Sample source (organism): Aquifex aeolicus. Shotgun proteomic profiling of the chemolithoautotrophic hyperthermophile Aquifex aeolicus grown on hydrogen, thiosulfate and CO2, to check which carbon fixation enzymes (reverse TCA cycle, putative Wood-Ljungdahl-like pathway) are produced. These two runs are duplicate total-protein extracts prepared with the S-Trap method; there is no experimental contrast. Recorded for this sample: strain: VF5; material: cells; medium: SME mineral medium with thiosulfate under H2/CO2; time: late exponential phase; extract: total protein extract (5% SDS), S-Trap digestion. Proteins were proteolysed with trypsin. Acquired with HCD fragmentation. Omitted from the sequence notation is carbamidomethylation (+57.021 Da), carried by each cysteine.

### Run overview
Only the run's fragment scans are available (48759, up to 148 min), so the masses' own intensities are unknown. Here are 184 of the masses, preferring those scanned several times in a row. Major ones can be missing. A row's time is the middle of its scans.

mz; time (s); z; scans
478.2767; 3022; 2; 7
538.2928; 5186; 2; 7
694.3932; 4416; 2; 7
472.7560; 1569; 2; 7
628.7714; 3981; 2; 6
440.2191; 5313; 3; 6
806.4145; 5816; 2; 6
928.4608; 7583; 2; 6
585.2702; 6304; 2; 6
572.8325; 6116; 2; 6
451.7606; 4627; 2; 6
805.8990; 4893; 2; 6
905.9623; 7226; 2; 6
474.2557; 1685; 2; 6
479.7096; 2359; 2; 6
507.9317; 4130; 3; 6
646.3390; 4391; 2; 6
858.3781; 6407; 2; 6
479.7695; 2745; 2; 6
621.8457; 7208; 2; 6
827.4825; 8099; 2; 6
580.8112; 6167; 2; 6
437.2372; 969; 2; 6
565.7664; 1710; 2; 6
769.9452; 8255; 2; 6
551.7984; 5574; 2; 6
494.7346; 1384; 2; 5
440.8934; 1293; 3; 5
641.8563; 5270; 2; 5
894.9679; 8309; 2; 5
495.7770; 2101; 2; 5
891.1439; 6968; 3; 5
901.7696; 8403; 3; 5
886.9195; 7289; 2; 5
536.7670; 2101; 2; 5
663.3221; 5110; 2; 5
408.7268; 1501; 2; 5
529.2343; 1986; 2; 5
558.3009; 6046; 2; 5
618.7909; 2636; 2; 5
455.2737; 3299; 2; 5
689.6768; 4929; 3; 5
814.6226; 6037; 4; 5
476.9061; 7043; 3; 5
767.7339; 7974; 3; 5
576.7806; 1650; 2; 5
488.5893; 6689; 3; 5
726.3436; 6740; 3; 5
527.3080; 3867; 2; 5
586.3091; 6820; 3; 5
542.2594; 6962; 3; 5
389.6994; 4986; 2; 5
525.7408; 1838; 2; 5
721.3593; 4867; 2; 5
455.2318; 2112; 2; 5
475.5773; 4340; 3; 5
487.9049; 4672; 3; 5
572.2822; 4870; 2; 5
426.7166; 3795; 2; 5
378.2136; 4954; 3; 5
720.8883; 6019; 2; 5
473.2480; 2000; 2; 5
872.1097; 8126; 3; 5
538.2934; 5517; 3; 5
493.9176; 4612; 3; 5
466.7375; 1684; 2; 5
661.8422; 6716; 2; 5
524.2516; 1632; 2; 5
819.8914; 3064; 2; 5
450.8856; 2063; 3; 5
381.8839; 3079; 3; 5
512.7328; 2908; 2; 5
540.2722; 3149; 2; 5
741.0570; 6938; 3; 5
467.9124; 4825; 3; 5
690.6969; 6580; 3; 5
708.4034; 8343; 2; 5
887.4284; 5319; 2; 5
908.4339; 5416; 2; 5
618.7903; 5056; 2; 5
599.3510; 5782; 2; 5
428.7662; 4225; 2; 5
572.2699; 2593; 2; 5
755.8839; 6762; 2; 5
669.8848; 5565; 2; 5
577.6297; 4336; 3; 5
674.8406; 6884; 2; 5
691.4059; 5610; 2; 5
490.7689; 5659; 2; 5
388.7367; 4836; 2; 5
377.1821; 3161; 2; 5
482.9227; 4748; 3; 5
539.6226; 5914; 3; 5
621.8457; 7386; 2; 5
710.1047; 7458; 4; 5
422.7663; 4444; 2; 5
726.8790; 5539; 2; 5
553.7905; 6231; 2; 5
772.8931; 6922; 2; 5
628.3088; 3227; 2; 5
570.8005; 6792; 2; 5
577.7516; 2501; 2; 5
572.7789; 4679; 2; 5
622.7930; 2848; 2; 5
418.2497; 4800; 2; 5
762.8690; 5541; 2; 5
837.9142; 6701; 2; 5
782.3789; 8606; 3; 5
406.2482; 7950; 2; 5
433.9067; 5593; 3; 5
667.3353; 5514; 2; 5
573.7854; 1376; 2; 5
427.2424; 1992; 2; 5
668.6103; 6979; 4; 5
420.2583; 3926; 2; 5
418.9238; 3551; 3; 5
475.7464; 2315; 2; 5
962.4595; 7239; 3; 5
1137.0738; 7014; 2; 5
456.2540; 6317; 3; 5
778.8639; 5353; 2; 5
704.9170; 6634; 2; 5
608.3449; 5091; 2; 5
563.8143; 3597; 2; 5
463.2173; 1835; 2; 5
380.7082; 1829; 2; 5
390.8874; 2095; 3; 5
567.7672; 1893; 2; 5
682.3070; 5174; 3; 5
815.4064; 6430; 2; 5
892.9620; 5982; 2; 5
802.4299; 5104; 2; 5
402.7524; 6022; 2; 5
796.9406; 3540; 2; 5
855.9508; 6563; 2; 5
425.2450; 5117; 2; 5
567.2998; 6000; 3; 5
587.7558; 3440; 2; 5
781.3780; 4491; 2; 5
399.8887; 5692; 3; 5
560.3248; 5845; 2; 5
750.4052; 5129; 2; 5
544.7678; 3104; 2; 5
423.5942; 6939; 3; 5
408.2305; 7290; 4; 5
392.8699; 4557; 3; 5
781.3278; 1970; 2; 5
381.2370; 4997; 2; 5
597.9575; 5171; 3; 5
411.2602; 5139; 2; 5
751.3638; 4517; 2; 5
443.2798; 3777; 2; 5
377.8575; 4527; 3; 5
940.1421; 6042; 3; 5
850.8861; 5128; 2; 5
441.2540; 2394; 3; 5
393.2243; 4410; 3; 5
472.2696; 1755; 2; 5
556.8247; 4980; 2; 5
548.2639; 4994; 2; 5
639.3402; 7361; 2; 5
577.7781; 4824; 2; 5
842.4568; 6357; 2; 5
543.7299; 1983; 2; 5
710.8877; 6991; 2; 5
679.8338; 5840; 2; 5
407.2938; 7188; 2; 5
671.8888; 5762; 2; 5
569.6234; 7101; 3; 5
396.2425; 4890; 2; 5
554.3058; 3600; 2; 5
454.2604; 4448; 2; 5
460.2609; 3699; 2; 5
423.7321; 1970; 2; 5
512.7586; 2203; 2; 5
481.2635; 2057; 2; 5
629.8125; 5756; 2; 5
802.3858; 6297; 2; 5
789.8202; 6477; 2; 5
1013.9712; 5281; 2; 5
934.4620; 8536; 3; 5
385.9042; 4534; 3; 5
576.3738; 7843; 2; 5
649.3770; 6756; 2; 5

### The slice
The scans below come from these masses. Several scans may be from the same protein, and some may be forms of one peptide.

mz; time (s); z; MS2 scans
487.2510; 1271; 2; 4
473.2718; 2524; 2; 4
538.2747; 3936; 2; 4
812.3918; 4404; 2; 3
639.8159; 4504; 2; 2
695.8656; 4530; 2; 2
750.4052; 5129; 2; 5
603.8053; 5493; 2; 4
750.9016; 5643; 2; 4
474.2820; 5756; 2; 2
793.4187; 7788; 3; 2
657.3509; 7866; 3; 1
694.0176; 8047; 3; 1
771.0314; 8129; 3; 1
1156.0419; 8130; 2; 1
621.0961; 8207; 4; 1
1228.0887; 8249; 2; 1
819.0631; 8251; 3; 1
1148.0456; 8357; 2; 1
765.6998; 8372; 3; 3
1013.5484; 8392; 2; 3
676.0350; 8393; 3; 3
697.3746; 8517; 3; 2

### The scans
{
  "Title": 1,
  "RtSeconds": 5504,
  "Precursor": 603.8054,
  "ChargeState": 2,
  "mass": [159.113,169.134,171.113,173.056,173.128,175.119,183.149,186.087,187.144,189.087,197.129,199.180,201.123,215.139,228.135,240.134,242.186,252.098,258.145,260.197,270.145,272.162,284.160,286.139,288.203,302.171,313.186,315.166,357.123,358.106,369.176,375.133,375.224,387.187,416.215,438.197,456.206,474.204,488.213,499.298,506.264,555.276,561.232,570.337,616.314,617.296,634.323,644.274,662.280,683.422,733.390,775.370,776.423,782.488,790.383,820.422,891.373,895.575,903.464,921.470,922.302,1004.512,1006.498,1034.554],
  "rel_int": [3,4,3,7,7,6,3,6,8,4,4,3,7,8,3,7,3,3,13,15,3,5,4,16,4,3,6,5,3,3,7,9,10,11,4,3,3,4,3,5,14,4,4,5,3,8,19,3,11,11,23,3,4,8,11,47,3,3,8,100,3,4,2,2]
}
Suggested sequence: DGITSVQMDIK (99%)
From: Polyribonucleotide nucleotidyltransferase (pnp, O66593)
Assigned peaks: y2 = 260.197, y3 = 375.224, y4 = 506.264, y5 = 634.323, y6 = 733.390, y7 = 820.422, y8 = 921.470, y9 = 1034.554, b2 = 173.056, b3 = 286.139, b4 = 387.187, y2-18 = 242.186, y5-18 = 616.314, y5-17 = 617.296, y8-18 = 903.464, b4-18 = 369.176, b5-18 = 456.206, b6-18 = 555.276, a3 = 258.145, int. GI = 171.113, int. IT-28 = 187.144, int. TS = 189.087, int. IT-18 = 197.129, int. IT = 215.139, int. VQ = 228.135, int. GIT = 272.162, int. ITS-18 = 284.160, int. ITS = 302.171, int. SVQ = 315.166, int. QMD = 375.133, int. TSVQ = 416.215, int. VQMD = 474.204

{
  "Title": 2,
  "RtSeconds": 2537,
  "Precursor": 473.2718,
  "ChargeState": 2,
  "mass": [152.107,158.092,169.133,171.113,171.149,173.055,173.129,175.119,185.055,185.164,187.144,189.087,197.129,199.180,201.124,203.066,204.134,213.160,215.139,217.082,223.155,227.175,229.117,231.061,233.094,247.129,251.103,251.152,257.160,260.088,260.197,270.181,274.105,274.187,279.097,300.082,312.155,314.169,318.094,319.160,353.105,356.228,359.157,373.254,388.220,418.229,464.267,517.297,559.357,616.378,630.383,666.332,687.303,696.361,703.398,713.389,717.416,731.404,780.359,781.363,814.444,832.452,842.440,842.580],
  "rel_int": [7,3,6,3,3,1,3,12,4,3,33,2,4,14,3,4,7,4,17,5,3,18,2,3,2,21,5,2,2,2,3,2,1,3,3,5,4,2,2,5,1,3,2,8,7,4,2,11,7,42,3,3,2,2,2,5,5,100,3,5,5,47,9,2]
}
Suggested sequence: LTDGSVVVR (99%)
From: Polyribonucleotide nucleotidyltransferase (pnp, O66593)
Assigned peaks: y1 = 175.119, y2 = 274.187, y3 = 373.254, y5 = 559.357, y6 = 616.378, y7 = 731.404, y8 = 832.452, b2 = 215.139, y1-17 = 158.092, y2-17 = 257.160, y3-17 = 356.228, y7-18 = 713.389, y8-18 = 814.444, b2-18 = 197.129, b3-18 = 312.155, a2 = 187.144, precursor-18^2 = 464.267, int. DG = 173.055, int. TD-28 = 189.087, int. TD = 217.082, int. DGS = 260.088, int. TDG = 274.105, int. DGSV = 359.157
Probable co-eluting peptide: DDSIVVDGK/2 at m/z 474.24, with y2 = 204.134, b2 = 231.061, b3 = 318.094, y3 = 319.160, y4 = 418.229, y5 = 517.297, y6 = 630.383, y7 = 717.416

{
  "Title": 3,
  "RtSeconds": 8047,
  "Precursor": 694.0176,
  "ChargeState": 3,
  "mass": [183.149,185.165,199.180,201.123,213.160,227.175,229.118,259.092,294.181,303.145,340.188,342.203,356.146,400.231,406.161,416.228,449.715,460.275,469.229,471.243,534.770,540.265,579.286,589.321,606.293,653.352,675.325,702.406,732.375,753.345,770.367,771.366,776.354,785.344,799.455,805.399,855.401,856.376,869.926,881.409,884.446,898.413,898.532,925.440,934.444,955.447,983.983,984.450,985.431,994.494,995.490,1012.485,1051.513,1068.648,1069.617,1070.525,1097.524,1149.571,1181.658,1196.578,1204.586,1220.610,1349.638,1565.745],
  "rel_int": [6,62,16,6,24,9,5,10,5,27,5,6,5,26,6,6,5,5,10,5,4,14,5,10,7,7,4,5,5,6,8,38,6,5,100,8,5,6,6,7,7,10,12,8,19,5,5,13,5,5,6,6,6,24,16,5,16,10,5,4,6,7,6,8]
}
Suggested sequence: IVEEFIEAHQIPEELHF (99%)
From: Polyribonucleotide nucleotidyltransferase (pnp, O66593)
Assigned peaks: y2 = 303.145, y3 = 416.228, y6 = 771.366, y7 = 884.446, y9 = 1149.571, y10 = 1220.610, y11 = 1349.638, y11^2 = 675.325, y13^2 = 805.399, y14^2 = 869.926, y15^2 = 934.444, y16^2 = 983.983, b2 = 213.160, b3 = 342.203, b4 = 471.243, b9^2 = 534.770, b10 = 1196.578, y6-18 = 753.345, y8-18 = 994.494, y8-17 = 995.490, y15-18^2 = 925.440, a2 = 185.165, int. IPE = 340.188, int. PEE = 356.146, int. EEF = 406.161, int. IPEE = 469.229

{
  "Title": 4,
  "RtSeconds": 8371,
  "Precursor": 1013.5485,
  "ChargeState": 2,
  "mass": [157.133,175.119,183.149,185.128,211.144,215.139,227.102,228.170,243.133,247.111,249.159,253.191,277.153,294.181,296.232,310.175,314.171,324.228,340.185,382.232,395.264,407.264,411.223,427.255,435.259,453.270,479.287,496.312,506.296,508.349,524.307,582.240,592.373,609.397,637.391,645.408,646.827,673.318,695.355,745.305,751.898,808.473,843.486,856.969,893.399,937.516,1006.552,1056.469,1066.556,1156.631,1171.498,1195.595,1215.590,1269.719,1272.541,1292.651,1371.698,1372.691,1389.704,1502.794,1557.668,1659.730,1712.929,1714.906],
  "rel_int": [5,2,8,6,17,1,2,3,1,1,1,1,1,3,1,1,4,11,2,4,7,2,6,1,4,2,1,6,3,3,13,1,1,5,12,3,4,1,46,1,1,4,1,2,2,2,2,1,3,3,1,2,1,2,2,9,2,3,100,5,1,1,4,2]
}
Suggested sequence: AIEPLLPPEEEYPFIIR (99%)
From: Polyribonucleotide nucleotidyltransferase (pnp, O66593)
Assigned peaks: y1 = 175.119, y5 = 645.408, y6 = 808.473, y7 = 937.516, y8 = 1066.556, y9 = 1195.595, y10 = 1292.651, y10^2 = 646.827, y11 = 1389.704, y11^2 = 695.355, y12 = 1502.794, y12^2 = 751.898, y14 = 1712.929, y14^2 = 856.969, b2 = 185.128, b3 = 314.171, b4 = 411.223, b5 = 524.307, b6 = 637.391, y11-18 = 1371.698, b5-18 = 506.296, a2 = 157.133, a5 = 496.312, a6 = 609.397, int. PL-28 = 183.149, int. PL = 211.144, int. IE-28 = 215.139, int. EP = 227.102, int. IE = 243.133, int. PLL = 324.228, int. IEP = 340.185, int. IEPL = 453.270, int. PPEEE = 582.240, int. PPEEEY = 745.305, y11-18+i = 1372.691
Probable co-eluting peptide: YLNAQKPDLLIITGDLTDYGYYAEYK/3 at m/z 1014.18, with b2 = 277.153, y2 = 310.175, y5 = 673.318, y7 = 893.399, y8 = 1056.469, b10 = 1156.631, y9 = 1171.498, b11 = 1269.719, y10 = 1272.541, y13 = 1557.668

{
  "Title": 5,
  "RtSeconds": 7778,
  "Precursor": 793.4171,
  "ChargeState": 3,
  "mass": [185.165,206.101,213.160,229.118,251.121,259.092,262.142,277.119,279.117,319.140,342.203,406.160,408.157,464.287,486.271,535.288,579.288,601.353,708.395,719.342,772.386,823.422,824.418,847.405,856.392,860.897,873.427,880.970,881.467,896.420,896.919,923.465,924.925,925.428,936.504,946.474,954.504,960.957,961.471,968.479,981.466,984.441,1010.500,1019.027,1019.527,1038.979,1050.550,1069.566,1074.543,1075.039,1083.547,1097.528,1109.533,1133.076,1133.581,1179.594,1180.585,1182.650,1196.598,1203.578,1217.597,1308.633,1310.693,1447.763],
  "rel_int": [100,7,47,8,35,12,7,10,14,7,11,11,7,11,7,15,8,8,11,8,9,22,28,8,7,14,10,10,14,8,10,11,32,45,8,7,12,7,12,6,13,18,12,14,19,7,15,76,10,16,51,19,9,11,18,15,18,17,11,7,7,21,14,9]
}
Against scan 3, the neutral mass is about 298.20 Da heavier. Recurring here: scan 3's b2, b3 and b10. Shifted by that mass, divided by the ion's charge: that scan's y6 to 1069.566 (y9 here), y7 to 1182.650 (y10 here), y9 to 1447.763 (y12 here), y13^2 to 954.504 (y16^2 here), y14^2 to 1019.027 (y17^2 here).
Suggested sequence: IVEEFIEAHQIPEELHFAVK (99%)
From: Polyribonucleotide nucleotidyltransferase (pnp, O66593)
Assigned peaks: y4 = 464.287, y9 = 1069.566, y9^2 = 535.288, y10 = 1182.650, y12 = 1447.763, y15^2 = 880.970, y16^2 = 954.504, y17^2 = 1019.027, y18^2 = 1083.547, y19^2 = 1133.076, b2 = 213.160, b3 = 342.203, b10 = 1196.598, y18-18^2 = 1074.543, y18-17^2 = 1075.039, a2 = 185.165, int. VE = 229.118, int. EE = 259.092, int. EF = 277.119, int. EEF = 406.160, y15^2+i = 881.467, y17^2+i = 1019.527, y19^2+i = 1133.581
Probable co-eluting peptide: MFEENLDFETALK/2 at m/z 793.87, with b2 = 279.117, b3 = 408.157, y6 = 708.395, y7 = 823.422, y8 = 936.504, y9 = 1050.550, y10 = 1179.594, y11 = 1308.633

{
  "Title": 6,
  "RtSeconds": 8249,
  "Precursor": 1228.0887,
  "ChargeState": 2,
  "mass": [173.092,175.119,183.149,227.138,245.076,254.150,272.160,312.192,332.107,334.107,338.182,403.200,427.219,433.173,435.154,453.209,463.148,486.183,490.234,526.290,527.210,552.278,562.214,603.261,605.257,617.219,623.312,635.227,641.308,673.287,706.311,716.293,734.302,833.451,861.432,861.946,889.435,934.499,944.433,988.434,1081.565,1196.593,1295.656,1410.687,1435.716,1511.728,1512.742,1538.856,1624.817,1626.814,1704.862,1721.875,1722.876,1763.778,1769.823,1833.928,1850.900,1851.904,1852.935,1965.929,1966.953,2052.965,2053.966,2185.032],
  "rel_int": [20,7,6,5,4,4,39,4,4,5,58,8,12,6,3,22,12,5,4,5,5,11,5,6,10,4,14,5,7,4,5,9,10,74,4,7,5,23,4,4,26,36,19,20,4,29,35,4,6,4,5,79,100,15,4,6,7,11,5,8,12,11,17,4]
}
Suggested sequence: TAVMSDEPITDVDFTPLAVDYR (99%)
From: Polyribonucleotide nucleotidyltransferase (pnp, O66593)
Assigned peaks: y1 = 175.119, y2 = 338.182, y3 = 453.209, y4 = 552.278, y5 = 623.312, y7 = 833.451, y8 = 934.499, y9 = 1081.565, y10 = 1196.593, y11 = 1295.656, y12 = 1410.687, y13 = 1511.728, y14 = 1624.817, y15 = 1721.875, y15^2 = 861.432, y16 = 1850.900, y17 = 1965.929, y18 = 2052.965, b2 = 173.092, b3 = 272.160, b4 = 403.200, b5 = 490.234, b6 = 605.257, b7 = 734.302, b9 = 944.433, y15-17 = 1704.862, b3-18 = 254.150, b7-18 = 716.293, a7 = 706.311, int. DE = 245.076, int. PIT = 312.192, int. SDE = 332.107, int. MSD = 334.107, int. PITD = 427.219, int. VMSD = 433.173, int. MSDE = 463.148, int. PITDVD = 641.308, y13+i = 1512.742, y15+i = 1722.876, y16+i = 1851.904, y18+i = 2053.966

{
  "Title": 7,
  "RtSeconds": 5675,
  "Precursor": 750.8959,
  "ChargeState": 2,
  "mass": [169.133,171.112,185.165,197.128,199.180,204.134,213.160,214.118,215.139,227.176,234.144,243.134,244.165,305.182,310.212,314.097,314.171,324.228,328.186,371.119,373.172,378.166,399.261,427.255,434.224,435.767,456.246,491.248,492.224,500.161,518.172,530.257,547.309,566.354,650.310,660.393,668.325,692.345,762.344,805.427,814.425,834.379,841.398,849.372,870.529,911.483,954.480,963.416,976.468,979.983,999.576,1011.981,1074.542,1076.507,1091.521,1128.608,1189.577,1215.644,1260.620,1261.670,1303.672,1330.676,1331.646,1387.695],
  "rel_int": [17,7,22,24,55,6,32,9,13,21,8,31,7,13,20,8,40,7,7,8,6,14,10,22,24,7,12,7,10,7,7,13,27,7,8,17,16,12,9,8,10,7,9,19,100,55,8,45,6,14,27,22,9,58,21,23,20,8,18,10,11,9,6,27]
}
Suggested sequence: IGN(deam)SEEPIIIETGK (99%)
From: Polyribonucleotide nucleotidyltransferase (pnp, O66593)
Assigned peaks: y2 = 204.134, y3 = 305.182, y4 = 434.224, y5 = 547.309, y6 = 660.393, y8 = 870.529, y8^2 = 435.767, y9 = 999.576, y10 = 1128.608, y11 = 1215.644, y12 = 1330.676, y13 = 1387.695, b2 = 171.112, b4 = 373.172, b8 = 841.398, b9 = 954.480, y8-17^2 = 427.255, int. PII = 324.228, int. PIIIE = 566.354

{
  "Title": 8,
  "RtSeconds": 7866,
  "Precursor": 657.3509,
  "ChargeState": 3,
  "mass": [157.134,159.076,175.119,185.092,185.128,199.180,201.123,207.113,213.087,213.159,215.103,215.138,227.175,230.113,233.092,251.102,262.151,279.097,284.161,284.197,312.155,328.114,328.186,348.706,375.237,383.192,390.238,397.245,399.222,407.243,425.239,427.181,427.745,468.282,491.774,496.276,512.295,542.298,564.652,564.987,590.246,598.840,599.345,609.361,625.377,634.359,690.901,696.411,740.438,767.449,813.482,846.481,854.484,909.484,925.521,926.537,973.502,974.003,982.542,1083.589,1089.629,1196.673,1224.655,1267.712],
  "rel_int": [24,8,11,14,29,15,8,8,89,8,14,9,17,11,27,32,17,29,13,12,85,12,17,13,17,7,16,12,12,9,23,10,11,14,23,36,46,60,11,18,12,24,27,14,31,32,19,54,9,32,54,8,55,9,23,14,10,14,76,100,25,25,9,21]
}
Suggested sequence: YDPDVLAITGASAALHISR (99%)
From: Polyribonucleotide nucleotidyltransferase (pnp, O66593)
Assigned peaks: y1 = 175.119, y2 = 262.151, y3 = 375.237, y4 = 512.295, y5 = 625.377, y6 = 696.411, y7 = 767.449, y8 = 854.484, y8^2 = 427.745, y9 = 925.521, y10 = 982.542, y10^2 = 491.774, y11 = 1083.589, y11^2 = 542.298, y12 = 1196.673, y12^2 = 598.840, y13 = 1267.712, y13^2 = 634.359, y14^2 = 690.901, y15^2 = 740.438, y17^2 = 846.481, y17^3 = 564.652, b2 = 279.097, b5 = 590.246, a2 = 251.102, int. LA-28 = 157.134, int. TG = 159.076, int. DP-28 = 185.092, int. LA = 185.128, int. IS = 201.123, int. DP = 213.087, int. VL = 213.159, int. DV = 215.103, int. IT = 215.138, int. TGA = 230.113, int. VLA = 284.197, int. PDV = 312.155, int. DPD = 328.114, int. DVL = 328.186, int. DVLA = 399.222, int. PDVL = 425.239, int. DPDV = 427.181, int. PDVLA = 496.276, int. PDVLAI = 609.361, y17^3+i = 564.987, y12^2+i = 599.345

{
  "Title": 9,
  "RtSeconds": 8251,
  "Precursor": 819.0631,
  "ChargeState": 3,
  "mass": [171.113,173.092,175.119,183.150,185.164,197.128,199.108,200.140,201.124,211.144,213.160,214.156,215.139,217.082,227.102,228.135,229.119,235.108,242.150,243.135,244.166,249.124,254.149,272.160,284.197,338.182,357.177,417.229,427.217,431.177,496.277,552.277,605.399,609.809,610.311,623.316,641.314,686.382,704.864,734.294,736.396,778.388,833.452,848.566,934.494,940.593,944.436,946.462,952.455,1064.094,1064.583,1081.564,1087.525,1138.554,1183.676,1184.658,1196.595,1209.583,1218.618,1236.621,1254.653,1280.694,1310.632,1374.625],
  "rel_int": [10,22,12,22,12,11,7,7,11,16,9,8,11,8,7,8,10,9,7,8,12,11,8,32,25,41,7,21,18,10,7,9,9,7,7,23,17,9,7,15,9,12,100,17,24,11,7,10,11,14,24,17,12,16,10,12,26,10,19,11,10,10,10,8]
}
The same neutral mass as scan 6, in a different charge state and at about the same time. Shared peaks include that scan's y1, y2, y4, y5, y7, y8, y9 and y10.
Suggested sequence: TAVMSDEPITDVDFTPLAVDYR (99%)
From: Polyribonucleotide nucleotidyltransferase (pnp, O66593)
Assigned peaks: y1 = 175.119, y2 = 338.182, y4 = 552.277, y5 = 623.316, y6 = 736.396, y7 = 833.452, y7^2 = 417.229, y8 = 934.494, y9 = 1081.564, y10 = 1196.595, b2 = 173.092, b3 = 272.160, b7 = 734.294, b9 = 944.436, b3-18 = 254.149, a3 = 244.166, int. AV = 171.113, int. PI-28 = 183.150, int. IT-18 = 197.128, int. TP = 199.108, int. PI = 211.144, int. IT = 215.139, int. TD = 217.082, int. EP = 227.102, int. FT = 249.124, int. LAV = 284.197, int. PITD = 427.217, int. TDVD = 431.177, int. PLAVD = 496.277, int. PITDVD = 641.314

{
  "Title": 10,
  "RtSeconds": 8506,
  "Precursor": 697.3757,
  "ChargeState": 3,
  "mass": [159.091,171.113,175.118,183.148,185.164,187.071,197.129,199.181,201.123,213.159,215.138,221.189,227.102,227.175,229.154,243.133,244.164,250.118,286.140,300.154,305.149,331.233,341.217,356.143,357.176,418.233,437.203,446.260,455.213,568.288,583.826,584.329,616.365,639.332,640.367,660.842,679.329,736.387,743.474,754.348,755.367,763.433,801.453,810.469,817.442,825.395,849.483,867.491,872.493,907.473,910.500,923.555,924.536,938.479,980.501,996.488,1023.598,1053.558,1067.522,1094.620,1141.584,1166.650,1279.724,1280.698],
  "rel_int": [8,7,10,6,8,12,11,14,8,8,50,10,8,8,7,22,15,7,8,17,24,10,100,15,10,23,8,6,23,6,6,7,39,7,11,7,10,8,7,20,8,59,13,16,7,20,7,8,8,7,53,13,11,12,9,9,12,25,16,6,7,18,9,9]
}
Suggested sequence: EIPEEVLADALFFGLDAIK (99%)
From: Polyribonucleotide nucleotidyltransferase (pnp, O66593)
Assigned peaks: y3 = 331.233, y4 = 446.260, y6 = 616.365, y7 = 763.433, y8 = 910.500, y10 = 1094.620, y12 = 1280.698, b2 = 243.133, b9 = 996.488, b10 = 1067.522, b6-18 = 679.329, a2 = 215.138, int. GLD = 286.140, int. LAD = 300.154, int. PEE = 356.143, int. GLDA = 357.176, int. PEEV = 455.213, int. PEEVLA = 639.332

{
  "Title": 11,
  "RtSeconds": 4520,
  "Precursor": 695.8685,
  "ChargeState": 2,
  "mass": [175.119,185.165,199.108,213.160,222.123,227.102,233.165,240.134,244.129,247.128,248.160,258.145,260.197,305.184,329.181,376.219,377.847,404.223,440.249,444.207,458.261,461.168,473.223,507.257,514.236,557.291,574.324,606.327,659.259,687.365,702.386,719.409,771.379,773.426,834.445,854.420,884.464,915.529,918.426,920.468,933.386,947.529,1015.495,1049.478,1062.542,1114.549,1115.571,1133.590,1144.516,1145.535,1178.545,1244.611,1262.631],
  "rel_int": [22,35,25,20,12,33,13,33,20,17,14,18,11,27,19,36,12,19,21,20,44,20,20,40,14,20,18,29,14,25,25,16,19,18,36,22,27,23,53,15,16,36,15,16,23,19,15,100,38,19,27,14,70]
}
Suggested sequence: KEADLDIVMAGTK (99%)
From: Polyribonucleotide nucleotidyltransferase (pnp, O66593)
Assigned peaks: y2 = 248.160, y3 = 305.184, y4 = 376.219, y5 = 507.257, y6 = 606.327, y7 = 719.409, y8 = 834.445, y9 = 947.529, y10 = 1062.542, y11 = 1133.590, y12 = 1262.631, b2 = 258.145, b3 = 329.181, b4 = 444.207, b5 = 557.291, b8 = 884.464, b9 = 1015.495, b12 = 1244.611, y7-17 = 702.386, y11-18 = 1115.571, b2-18 = 240.134, precursor-17^2 = 687.365, int. IV-28 = 185.165, int. IV = 213.160
Probable co-eluting peptide: KDITPTDM(ox)PELD/2 at m/z 695.82, with b2 = 244.129, y2 = 247.128, b4 = 458.261, y4 = 473.223, b8 = 918.426, y8 = 933.386, b10 = 1144.516

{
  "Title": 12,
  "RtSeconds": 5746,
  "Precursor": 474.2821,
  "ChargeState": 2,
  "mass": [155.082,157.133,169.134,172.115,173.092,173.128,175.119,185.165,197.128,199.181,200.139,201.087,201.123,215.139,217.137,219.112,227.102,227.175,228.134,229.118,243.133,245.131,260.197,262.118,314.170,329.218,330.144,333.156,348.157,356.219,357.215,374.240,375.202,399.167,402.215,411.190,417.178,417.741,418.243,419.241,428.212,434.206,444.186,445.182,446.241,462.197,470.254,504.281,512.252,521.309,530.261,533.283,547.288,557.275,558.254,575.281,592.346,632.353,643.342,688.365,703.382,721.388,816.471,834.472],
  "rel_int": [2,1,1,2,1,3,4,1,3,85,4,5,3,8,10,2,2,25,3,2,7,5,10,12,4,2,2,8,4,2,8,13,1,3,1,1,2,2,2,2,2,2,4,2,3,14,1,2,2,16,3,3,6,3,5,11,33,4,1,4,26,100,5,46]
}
Suggested sequence: ILEAFNIK (99%)
From: Polyribonucleotide nucleotidyltransferase (pnp, O66593)
Assigned peaks: y2 = 260.197, y3 = 374.240, y4 = 521.309, y5 = 592.346, y6 = 721.388, y7 = 834.472, y7^2 = 417.741, b2 = 227.175, b3 = 356.219, b6 = 688.365, y3-17 = 357.215, y4-17 = 504.281, y6-18 = 703.382, a2 = 199.181, int. EA-28 = 173.092, int. NI-28 = 200.139, int. EA = 201.087, int. LE-28 = 215.139, int. AF = 219.112, int. NI = 228.134, int. LE = 243.133, int. FN = 262.118, int. LEA = 314.170, int. EAF-18 = 330.144, int. AFN = 333.156, int. EAF = 348.157, int. FNI = 375.202, int. AFNI = 446.241, int. EAFN = 462.197

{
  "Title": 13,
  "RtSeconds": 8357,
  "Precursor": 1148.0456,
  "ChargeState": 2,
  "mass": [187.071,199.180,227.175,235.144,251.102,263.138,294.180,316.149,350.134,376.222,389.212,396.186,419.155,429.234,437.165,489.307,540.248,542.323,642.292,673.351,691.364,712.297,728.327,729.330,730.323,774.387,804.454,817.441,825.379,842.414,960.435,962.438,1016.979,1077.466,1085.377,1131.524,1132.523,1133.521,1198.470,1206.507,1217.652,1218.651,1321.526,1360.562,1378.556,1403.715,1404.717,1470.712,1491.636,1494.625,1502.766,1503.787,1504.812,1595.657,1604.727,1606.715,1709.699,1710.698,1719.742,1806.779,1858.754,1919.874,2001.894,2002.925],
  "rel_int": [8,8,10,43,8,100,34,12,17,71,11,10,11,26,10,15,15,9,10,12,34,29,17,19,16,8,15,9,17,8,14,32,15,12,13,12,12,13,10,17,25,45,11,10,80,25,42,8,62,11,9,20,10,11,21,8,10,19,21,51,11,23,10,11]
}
Suggested sequence: YVILSDILGDEDHLGDMDFK (99%)
From: Polyribonucleotide nucleotidyltransferase (pnp, O66593)
Assigned peaks: y2 = 294.180, y4 = 540.248, y6 = 712.297, y7 = 825.379, y8 = 962.438, y9 = 1077.466, y10 = 1206.507, y11 = 1321.526, y12 = 1378.556, y13 = 1491.636, y14 = 1604.727, y15 = 1719.742, y16 = 1806.779, y17 = 1919.874, y17^2 = 960.435, y18^2 = 1016.979, b2 = 263.138, b3 = 376.222, b4 = 489.307, b6 = 691.364, b7 = 804.454, b13 = 1470.712, b18 = 2001.894, b6-18 = 673.351, a2 = 235.144, int. IL-28 = 199.180, int. IL = 227.175, int. LSD = 316.149, int. ILSD = 429.234

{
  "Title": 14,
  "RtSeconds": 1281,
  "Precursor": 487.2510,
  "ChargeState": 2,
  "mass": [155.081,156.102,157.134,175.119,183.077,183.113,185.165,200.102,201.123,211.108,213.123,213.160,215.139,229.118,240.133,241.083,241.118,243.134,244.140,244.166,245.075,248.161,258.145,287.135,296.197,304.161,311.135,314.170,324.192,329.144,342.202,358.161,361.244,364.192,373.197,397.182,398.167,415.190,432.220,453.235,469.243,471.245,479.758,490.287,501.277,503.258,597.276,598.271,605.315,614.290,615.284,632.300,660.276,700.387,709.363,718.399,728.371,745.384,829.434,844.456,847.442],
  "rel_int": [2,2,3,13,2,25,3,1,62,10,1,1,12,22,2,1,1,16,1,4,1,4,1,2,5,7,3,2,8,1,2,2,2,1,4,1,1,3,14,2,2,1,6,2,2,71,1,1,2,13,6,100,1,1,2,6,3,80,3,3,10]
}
Suggested sequence: EVIEAQER (99%)
From: Polyribonucleotide nucleotidyltransferase (pnp, O66593)
Assigned peaks: y1 = 175.119, y2 = 304.161, y3 = 432.220, y4 = 503.258, y5 = 632.300, y6 = 745.384, y6^2 = 373.197, y7 = 844.456, b2 = 229.118, b3 = 342.202, b4 = 471.245, y2-17 = 287.135, y3-17 = 415.190, y5-18 = 614.290, y6-18^2 = 364.192, b2-18 = 211.108, b3-18 = 324.192, b4-18 = 453.235, a2 = 201.123, int. VI-28 = 185.165, int. AQ = 200.102, int. VI = 213.160, int. IE-28 = 215.139, int. IE = 243.134, int. EAQ-18 = 311.135, int. IEA = 314.170, int. EAQ = 329.144

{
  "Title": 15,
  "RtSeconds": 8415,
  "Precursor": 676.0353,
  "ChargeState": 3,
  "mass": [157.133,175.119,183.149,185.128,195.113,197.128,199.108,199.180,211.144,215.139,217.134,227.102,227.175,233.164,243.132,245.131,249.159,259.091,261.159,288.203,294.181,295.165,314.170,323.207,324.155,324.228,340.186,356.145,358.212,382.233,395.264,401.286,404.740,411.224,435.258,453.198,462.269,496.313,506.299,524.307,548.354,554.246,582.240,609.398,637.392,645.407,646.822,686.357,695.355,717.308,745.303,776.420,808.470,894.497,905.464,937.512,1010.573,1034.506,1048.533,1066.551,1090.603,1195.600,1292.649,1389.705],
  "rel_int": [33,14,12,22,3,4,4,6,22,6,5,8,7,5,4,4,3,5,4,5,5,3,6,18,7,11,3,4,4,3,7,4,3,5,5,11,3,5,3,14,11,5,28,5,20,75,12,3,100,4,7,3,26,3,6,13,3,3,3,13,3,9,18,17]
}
Same neutral mass as scan 4, at another charge. Shared peaks include that scan's y6, y7, y8, y9, y10, y10^2, y11 and y11^2.
Suggested sequence: AIEPLLPPEEEYPFIIR (99%)
From: Polyribonucleotide nucleotidyltransferase (pnp, O66593)
Assigned peaks: y1 = 175.119, y2 = 288.203, y3 = 401.286, y4 = 548.354, y5 = 645.407, y5^2 = 323.207, y6 = 808.470, y6^2 = 404.740, y7 = 937.512, y8 = 1066.551, y9 = 1195.600, y10 = 1292.649, y10^2 = 646.822, y11 = 1389.705, y11^2 = 695.355, b2 = 185.128, b3 = 314.170, b4 = 411.224, b5 = 524.307, b6 = 637.392, b5-18 = 506.299, a2 = 157.133, a5 = 496.313, a6 = 609.398, int. PL-28 = 183.149, int. PP = 195.113, int. EP-28 = 199.108, int. LL-28 = 199.180, int. PL = 211.144, int. IE-28 = 215.139, int. EP = 227.102, int. LL = 227.175, int. FI-28 = 233.164, int. IE = 243.132, int. EE = 259.091, int. FI = 261.159, int. PPE = 324.155, int. PLL = 324.228, int. IEP = 340.186, int. PEE = 356.145, int. PFI = 358.212, int. PPEE = 453.198, int. PPEEE = 582.240, int. PPEEEY = 745.303

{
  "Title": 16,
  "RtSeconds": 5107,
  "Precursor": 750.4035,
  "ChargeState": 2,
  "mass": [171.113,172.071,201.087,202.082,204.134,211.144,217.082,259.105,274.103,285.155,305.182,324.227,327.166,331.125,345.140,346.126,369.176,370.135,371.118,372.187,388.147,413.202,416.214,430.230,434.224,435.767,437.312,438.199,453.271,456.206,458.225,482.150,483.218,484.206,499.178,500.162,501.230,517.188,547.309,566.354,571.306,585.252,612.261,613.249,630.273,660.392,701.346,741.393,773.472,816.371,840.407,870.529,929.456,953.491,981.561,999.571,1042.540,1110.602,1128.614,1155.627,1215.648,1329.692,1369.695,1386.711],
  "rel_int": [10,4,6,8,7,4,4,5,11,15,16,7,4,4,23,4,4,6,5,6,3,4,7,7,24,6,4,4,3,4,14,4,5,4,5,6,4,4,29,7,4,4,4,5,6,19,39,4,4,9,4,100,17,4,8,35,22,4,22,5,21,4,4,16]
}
Against scan 7, the neutral mass is about 0.98 Da lighter. Shared peaks include scan 7's y4, y5, y6, y8, y8^2, y9, y10 and y11. Shifted by that mass: that scan's b4 to 372.187, b8 to 840.407, b9 to 953.491, y12 to 1329.692, y13 to 1386.711.
Suggested sequence: IGNSEEPIIIETGK (99%)
From: Polyribonucleotide nucleotidyltransferase (pnp, O66593)
Assigned peaks: y2 = 204.134, y3 = 305.182, y4 = 434.224, y5 = 547.309, y6 = 660.392, y7 = 773.472, y8 = 870.529, y8^2 = 435.767, y9 = 999.571, y10 = 1128.614, y11 = 1215.648, y12 = 1329.692, y13 = 1386.711, b2 = 171.113, b3 = 285.155, b4 = 372.187, b5 = 501.230, b6 = 630.273, b8 = 840.407, b9 = 953.491, y4-18 = 416.214, y9-18 = 981.561, y10-18 = 1110.602, y13-17 = 1369.695, b5-18 = 483.218, b5-17 = 484.206, b6-18 = 612.261, b6-17 = 613.249, precursor-18^2 = 741.393, int. GN = 172.071, int. NS = 202.082, int. PI = 211.144, int. SE = 217.082, int. GNS = 259.105, int. PII = 324.227, int. NSE = 331.125, int. SEE = 346.126, int. GNSE = 388.147, int. PIII = 437.312, int. EPII = 453.271, int. PIIIE = 566.354

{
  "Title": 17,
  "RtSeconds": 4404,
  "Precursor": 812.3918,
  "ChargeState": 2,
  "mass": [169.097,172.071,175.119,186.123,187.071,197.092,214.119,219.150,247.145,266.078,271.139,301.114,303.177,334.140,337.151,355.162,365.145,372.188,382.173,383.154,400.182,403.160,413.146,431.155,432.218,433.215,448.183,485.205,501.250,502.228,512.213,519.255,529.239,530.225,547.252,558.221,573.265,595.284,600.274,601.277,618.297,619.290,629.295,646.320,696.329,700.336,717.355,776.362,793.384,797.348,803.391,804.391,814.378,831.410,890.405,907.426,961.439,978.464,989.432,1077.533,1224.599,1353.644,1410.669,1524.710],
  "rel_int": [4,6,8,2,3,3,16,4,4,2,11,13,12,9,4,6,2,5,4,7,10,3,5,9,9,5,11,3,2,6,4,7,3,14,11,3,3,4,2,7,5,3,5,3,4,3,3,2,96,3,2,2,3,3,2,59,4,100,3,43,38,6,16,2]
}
Suggested sequence: VNGEFVANPTYEQR (99%)
From: Polyribonucleotide nucleotidyltransferase (pnp, O66593)
Assigned peaks: y1 = 175.119, y2 = 303.177, y3 = 432.218, y4 = 595.284, y5 = 696.329, y6 = 793.384, y7 = 907.426, y8 = 978.464, y9 = 1077.533, y10 = 1224.599, y11 = 1353.644, y12 = 1410.669, y13 = 1524.710, b2 = 214.119, b3 = 271.139, b4 = 400.182, b5 = 547.252, b6 = 646.320, b7 = 717.355, y6-17 = 776.362, y7-17 = 890.405, y8-17 = 961.439, b2-17 = 197.092, b4-18 = 382.173, b4-17 = 383.154, b5-18 = 529.239, b5-17 = 530.225, b6-17 = 629.295, b7-17 = 700.336, b8-17 = 814.378, a2 = 186.123, a4 = 372.188, a5 = 519.255, precursor-18^2 = 803.391, int. NG = 172.071, int. GE = 187.071, int. FV-28 = 219.150, int. FV = 247.145, int. NGE = 301.114, int. GEF = 334.140, int. NGEF = 448.183

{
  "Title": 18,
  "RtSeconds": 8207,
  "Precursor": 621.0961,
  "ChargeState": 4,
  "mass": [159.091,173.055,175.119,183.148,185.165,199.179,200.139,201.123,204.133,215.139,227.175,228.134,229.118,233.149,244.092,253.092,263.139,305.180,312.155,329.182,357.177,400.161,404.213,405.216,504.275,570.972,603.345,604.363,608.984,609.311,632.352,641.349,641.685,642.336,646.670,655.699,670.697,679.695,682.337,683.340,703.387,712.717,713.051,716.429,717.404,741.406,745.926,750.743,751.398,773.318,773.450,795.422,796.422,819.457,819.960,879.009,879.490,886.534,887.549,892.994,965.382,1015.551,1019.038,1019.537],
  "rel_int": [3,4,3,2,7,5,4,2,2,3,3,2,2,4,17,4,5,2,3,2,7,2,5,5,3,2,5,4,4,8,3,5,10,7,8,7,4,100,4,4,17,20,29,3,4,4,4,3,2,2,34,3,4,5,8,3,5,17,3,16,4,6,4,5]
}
Suggested sequence: VIDRPIRPLFPEGFFHDVIIT (85%)
From: Polyribonucleotide nucleotidyltransferase (pnp, O66593)
Assigned peaks: y2 = 233.149, b10^2 = 604.363, b12^2 = 717.404, b13^2 = 745.926, b14^2 = 819.457, b15^2 = 892.994, b16^3 = 641.349, b17^2 = 1019.038, b17^3 = 679.695, b18^3 = 712.717, y2-18 = 215.139, a2 = 185.165, int. FHD = 400.161, b16^3+i = 641.685, b18^3+i = 713.051, b14^2+i = 819.960, b17^2+i = 1019.537

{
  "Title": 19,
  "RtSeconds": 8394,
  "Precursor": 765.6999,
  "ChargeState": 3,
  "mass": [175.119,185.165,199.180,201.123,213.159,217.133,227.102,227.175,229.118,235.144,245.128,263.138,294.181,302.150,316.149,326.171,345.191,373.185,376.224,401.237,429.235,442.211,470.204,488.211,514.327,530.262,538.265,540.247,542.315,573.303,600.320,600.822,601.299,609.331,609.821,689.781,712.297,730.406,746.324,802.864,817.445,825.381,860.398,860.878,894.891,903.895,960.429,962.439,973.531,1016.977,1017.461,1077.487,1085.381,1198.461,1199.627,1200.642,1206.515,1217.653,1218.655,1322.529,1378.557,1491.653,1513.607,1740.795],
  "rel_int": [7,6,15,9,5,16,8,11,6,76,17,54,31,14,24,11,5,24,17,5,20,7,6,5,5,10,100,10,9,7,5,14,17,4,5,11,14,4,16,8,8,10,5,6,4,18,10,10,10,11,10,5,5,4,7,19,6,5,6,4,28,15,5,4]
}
Same neutral mass as scan 13, in a different charge state. Recurring here: that scan's y6, y7, y8, y10, y12, y13, y17^2 and y18^2.
Suggested sequence: YVILSDILGDEDHLGDMDFK (99%)
From: Polyribonucleotide nucleotidyltransferase (pnp, O66593)
Assigned peaks: y2 = 294.181, y4 = 540.247, y6 = 712.297, y7 = 825.381, y8 = 962.439, y10 = 1206.515, y12 = 1378.557, y12^2 = 689.781, y13 = 1491.653, y13^2 = 746.324, y14^2 = 802.864, y16^2 = 903.895, y17^2 = 960.429, y18^2 = 1016.977, b2 = 263.138, b3 = 376.224, y16-18^2 = 894.891, b2-18 = 245.128, a2 = 235.144, int. VI-28 = 185.165, int. IL-28 = 199.180, int. LS = 201.123, int. VI = 213.159, int. IL = 227.175, int. DI = 229.118, int. LSD = 316.149, int. ILSD = 429.235

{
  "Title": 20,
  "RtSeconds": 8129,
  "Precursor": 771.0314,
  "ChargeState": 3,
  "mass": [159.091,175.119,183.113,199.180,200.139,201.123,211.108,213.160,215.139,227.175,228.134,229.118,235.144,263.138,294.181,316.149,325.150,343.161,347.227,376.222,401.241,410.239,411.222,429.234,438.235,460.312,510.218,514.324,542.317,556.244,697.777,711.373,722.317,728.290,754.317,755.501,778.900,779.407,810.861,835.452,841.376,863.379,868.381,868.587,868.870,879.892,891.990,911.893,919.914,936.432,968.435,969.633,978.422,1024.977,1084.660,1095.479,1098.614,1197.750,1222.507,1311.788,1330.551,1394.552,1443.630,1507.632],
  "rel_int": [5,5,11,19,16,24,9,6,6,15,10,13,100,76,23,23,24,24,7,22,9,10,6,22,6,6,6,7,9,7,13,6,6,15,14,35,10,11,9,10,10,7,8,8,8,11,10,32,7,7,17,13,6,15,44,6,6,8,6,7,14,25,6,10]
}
Relative to scan 19, the neutral mass is about 15.99 Da heavier. Recurring here: scan 19's b2, b3 and y2. Moved by the same mass: scan 19's y4 to 556.244, y6 to 728.290, y7 to 841.376, y10 to 1222.507, y12 to 1394.552.
Suggested sequence: YVILSDILGDEDHLGDM(ox)DFK (99%)
From: Polyribonucleotide nucleotidyltransferase (pnp, O66593)
Assigned peaks: y2 = 294.181, y4 = 556.244, y6 = 728.290, y7 = 841.376, y10 = 1222.507, y12 = 1394.552, y12^2 = 697.777, y13 = 1507.632, y13^2 = 754.317, y14^2 = 810.861, y15^2 = 868.381, y16^2 = 911.893, y17^2 = 968.435, y18^2 = 1024.977, b2 = 263.138, b3 = 376.222, y12-64 = 1330.551, y13-64 = 1443.630, y13-64^2 = 722.317, y16-64^2 = 879.892, y17-64^2 = 936.432, a2 = 235.144, int. LS-18 = 183.113, int. IL-28 = 199.180, int. LS = 201.123, int. VI = 213.160, int. IL = 227.175, int. LSD = 316.149, int. ILSD = 429.234
Probable co-eluting peptide: EVNIDTLPVVLSIK/2 at m/z 770.45, with b2 = 229.118, b3 = 343.161, y3 = 347.227, y4 = 460.312, y7 = 755.501, y8 = 868.587, y9 = 969.633, y10 = 1084.660, y11 = 1197.750, y12 = 1311.788

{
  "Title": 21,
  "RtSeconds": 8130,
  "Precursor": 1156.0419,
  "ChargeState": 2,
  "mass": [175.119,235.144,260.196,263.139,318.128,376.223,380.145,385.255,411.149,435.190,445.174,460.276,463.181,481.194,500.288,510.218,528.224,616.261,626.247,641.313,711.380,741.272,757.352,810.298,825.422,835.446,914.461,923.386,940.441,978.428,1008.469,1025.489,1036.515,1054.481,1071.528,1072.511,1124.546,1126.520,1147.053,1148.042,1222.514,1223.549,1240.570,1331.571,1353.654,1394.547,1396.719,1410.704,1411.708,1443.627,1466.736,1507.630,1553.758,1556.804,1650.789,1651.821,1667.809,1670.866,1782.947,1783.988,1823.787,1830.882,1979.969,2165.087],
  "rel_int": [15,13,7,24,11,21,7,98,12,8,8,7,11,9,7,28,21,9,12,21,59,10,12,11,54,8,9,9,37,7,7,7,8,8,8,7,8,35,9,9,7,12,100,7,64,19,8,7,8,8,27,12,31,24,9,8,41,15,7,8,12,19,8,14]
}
Suggested sequence: TNTYYNSLINWDNPNDPIR via the M+1 peak (90%)
From: Putative L-lysine 2,3-aminomutase aq_1632 (aq_1632, O67554)
Assigned peaks: y1 = 175.119, y3 = 385.255, y4 = 500.288, y6 = 711.380, y7 = 825.422, y8 = 940.441, y9 = 1126.520, y10 = 1240.570, y11 = 1353.654, y12 = 1466.736, y13 = 1553.758, y14 = 1667.809, y15 = 1830.882, y10-17 = 1223.549, y14-17 = 1650.789, b4-17 = 463.181, b5-17 = 626.247

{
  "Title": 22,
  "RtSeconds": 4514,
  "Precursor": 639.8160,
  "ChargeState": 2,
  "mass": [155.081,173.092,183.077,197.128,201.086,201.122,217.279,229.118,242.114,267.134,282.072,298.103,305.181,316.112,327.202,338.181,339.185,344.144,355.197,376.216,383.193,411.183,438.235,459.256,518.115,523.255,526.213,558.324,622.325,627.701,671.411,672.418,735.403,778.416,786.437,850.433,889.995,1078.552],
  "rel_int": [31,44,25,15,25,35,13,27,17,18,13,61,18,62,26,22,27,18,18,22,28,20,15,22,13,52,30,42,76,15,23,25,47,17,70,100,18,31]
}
Suggested sequence: EADLDIVM(ox)AGTK (99%)
From: Polyribonucleotide nucleotidyltransferase (pnp, O66593)
Assigned peaks: y3 = 305.181, y4 = 376.216, y5 = 523.255, y6 = 622.325, y7 = 735.403, y8 = 850.433, y10 = 1078.552, b2 = 201.086, b3 = 316.112, y5-64 = 459.256, y6-64 = 558.324, y8-64 = 786.437, b2-18 = 183.077, b3-18 = 298.103, b4-18 = 411.183, b5-18 = 526.213, a2 = 173.092, int. DL-28 = 201.122, int. DL = 229.118, int. DLD = 344.144

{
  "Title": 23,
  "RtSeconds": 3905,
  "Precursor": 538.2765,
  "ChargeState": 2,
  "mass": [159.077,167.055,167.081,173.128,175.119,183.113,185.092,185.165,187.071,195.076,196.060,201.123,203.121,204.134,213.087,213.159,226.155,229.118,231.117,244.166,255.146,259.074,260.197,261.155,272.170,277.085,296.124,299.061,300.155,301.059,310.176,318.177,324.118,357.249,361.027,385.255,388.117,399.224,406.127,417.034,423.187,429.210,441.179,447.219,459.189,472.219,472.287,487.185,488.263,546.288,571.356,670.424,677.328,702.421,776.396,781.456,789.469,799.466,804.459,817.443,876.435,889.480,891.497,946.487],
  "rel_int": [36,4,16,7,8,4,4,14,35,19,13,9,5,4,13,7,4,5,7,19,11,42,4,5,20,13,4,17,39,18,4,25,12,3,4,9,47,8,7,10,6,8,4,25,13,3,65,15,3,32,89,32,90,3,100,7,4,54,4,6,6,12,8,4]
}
Suggested sequence: DAIVMVEGGGK (99%)
From: Polyribonucleotide nucleotidyltransferase (pnp, O66593)
Assigned peaks: y2 = 204.134, y3 = 261.155, y4 = 318.177, y5 = 447.219, y6 = 546.288, y7 = 677.328, y8 = 776.396, y9 = 889.480, b2 = 187.071, b3 = 300.155, b4 = 399.224, y5-18 = 429.210, a2 = 159.077

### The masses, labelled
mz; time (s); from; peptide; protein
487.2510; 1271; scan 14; EVIEAQER; pnp
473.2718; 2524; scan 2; LTDGSVVVR; pnp
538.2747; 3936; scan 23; DAIVMVEGGGK; pnp
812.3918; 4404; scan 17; VNGEFVANPTYEQR; pnp
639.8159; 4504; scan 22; EADLDIVM(ox)AGTK; pnp
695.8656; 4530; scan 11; KEADLDIVMAGTK; pnp
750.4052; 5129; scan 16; IGNSEEPIIIETGK; pnp
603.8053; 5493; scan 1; DGITSVQMDIK; pnp
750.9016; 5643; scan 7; IGN(deam)SEEPIIIETGK; pnp
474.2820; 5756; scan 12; ILEAFNIK; pnp
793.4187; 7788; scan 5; IVEEFIEAHQIPEELHFAVK; pnp
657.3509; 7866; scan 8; YDPDVLAITGASAALHISR; pnp
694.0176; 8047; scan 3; IVEEFIEAHQIPEELHF; pnp
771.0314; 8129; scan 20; YVILSDILGDEDHLGDM(ox)DFK; pnp
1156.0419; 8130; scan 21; TNTYYNSLINWDNPNDPIR via the M+1 peak; aq_1632
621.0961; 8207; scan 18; VIDRPIRPLFPEGFFHDVIIT; pnp
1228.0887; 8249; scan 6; TAVMSDEPITDVDFTPLAVDYR; pnp
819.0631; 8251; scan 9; TAVMSDEPITDVDFTPLAVDYR; pnp
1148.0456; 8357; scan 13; YVILSDILGDEDHLGDMDFK; pnp
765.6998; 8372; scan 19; YVILSDILGDEDHLGDMDFK; pnp
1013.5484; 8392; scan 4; AIEPLLPPEEEYPFIIR; pnp
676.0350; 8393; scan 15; AIEPLLPPEEEYPFIIR; pnp
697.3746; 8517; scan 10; EIPEEVLADALFFGLDAIK; pnp

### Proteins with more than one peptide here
- Scans 1, 2, 3, 4, 5, 6, 7, 8, 9, 10, 11, 12, 13, 14, 15, 16, 17, 18, 19, 20, 22 and 23: 17 peptides of Polyribonucleotide nucleotidyltransferase (pnp, O66593). These scans cover residues 9-22, 26-34, 43-64, 94-114, 124-142, 157-221, 254-261, 273-292, 409-425, 476-495 and 501-511 of its 775 residues.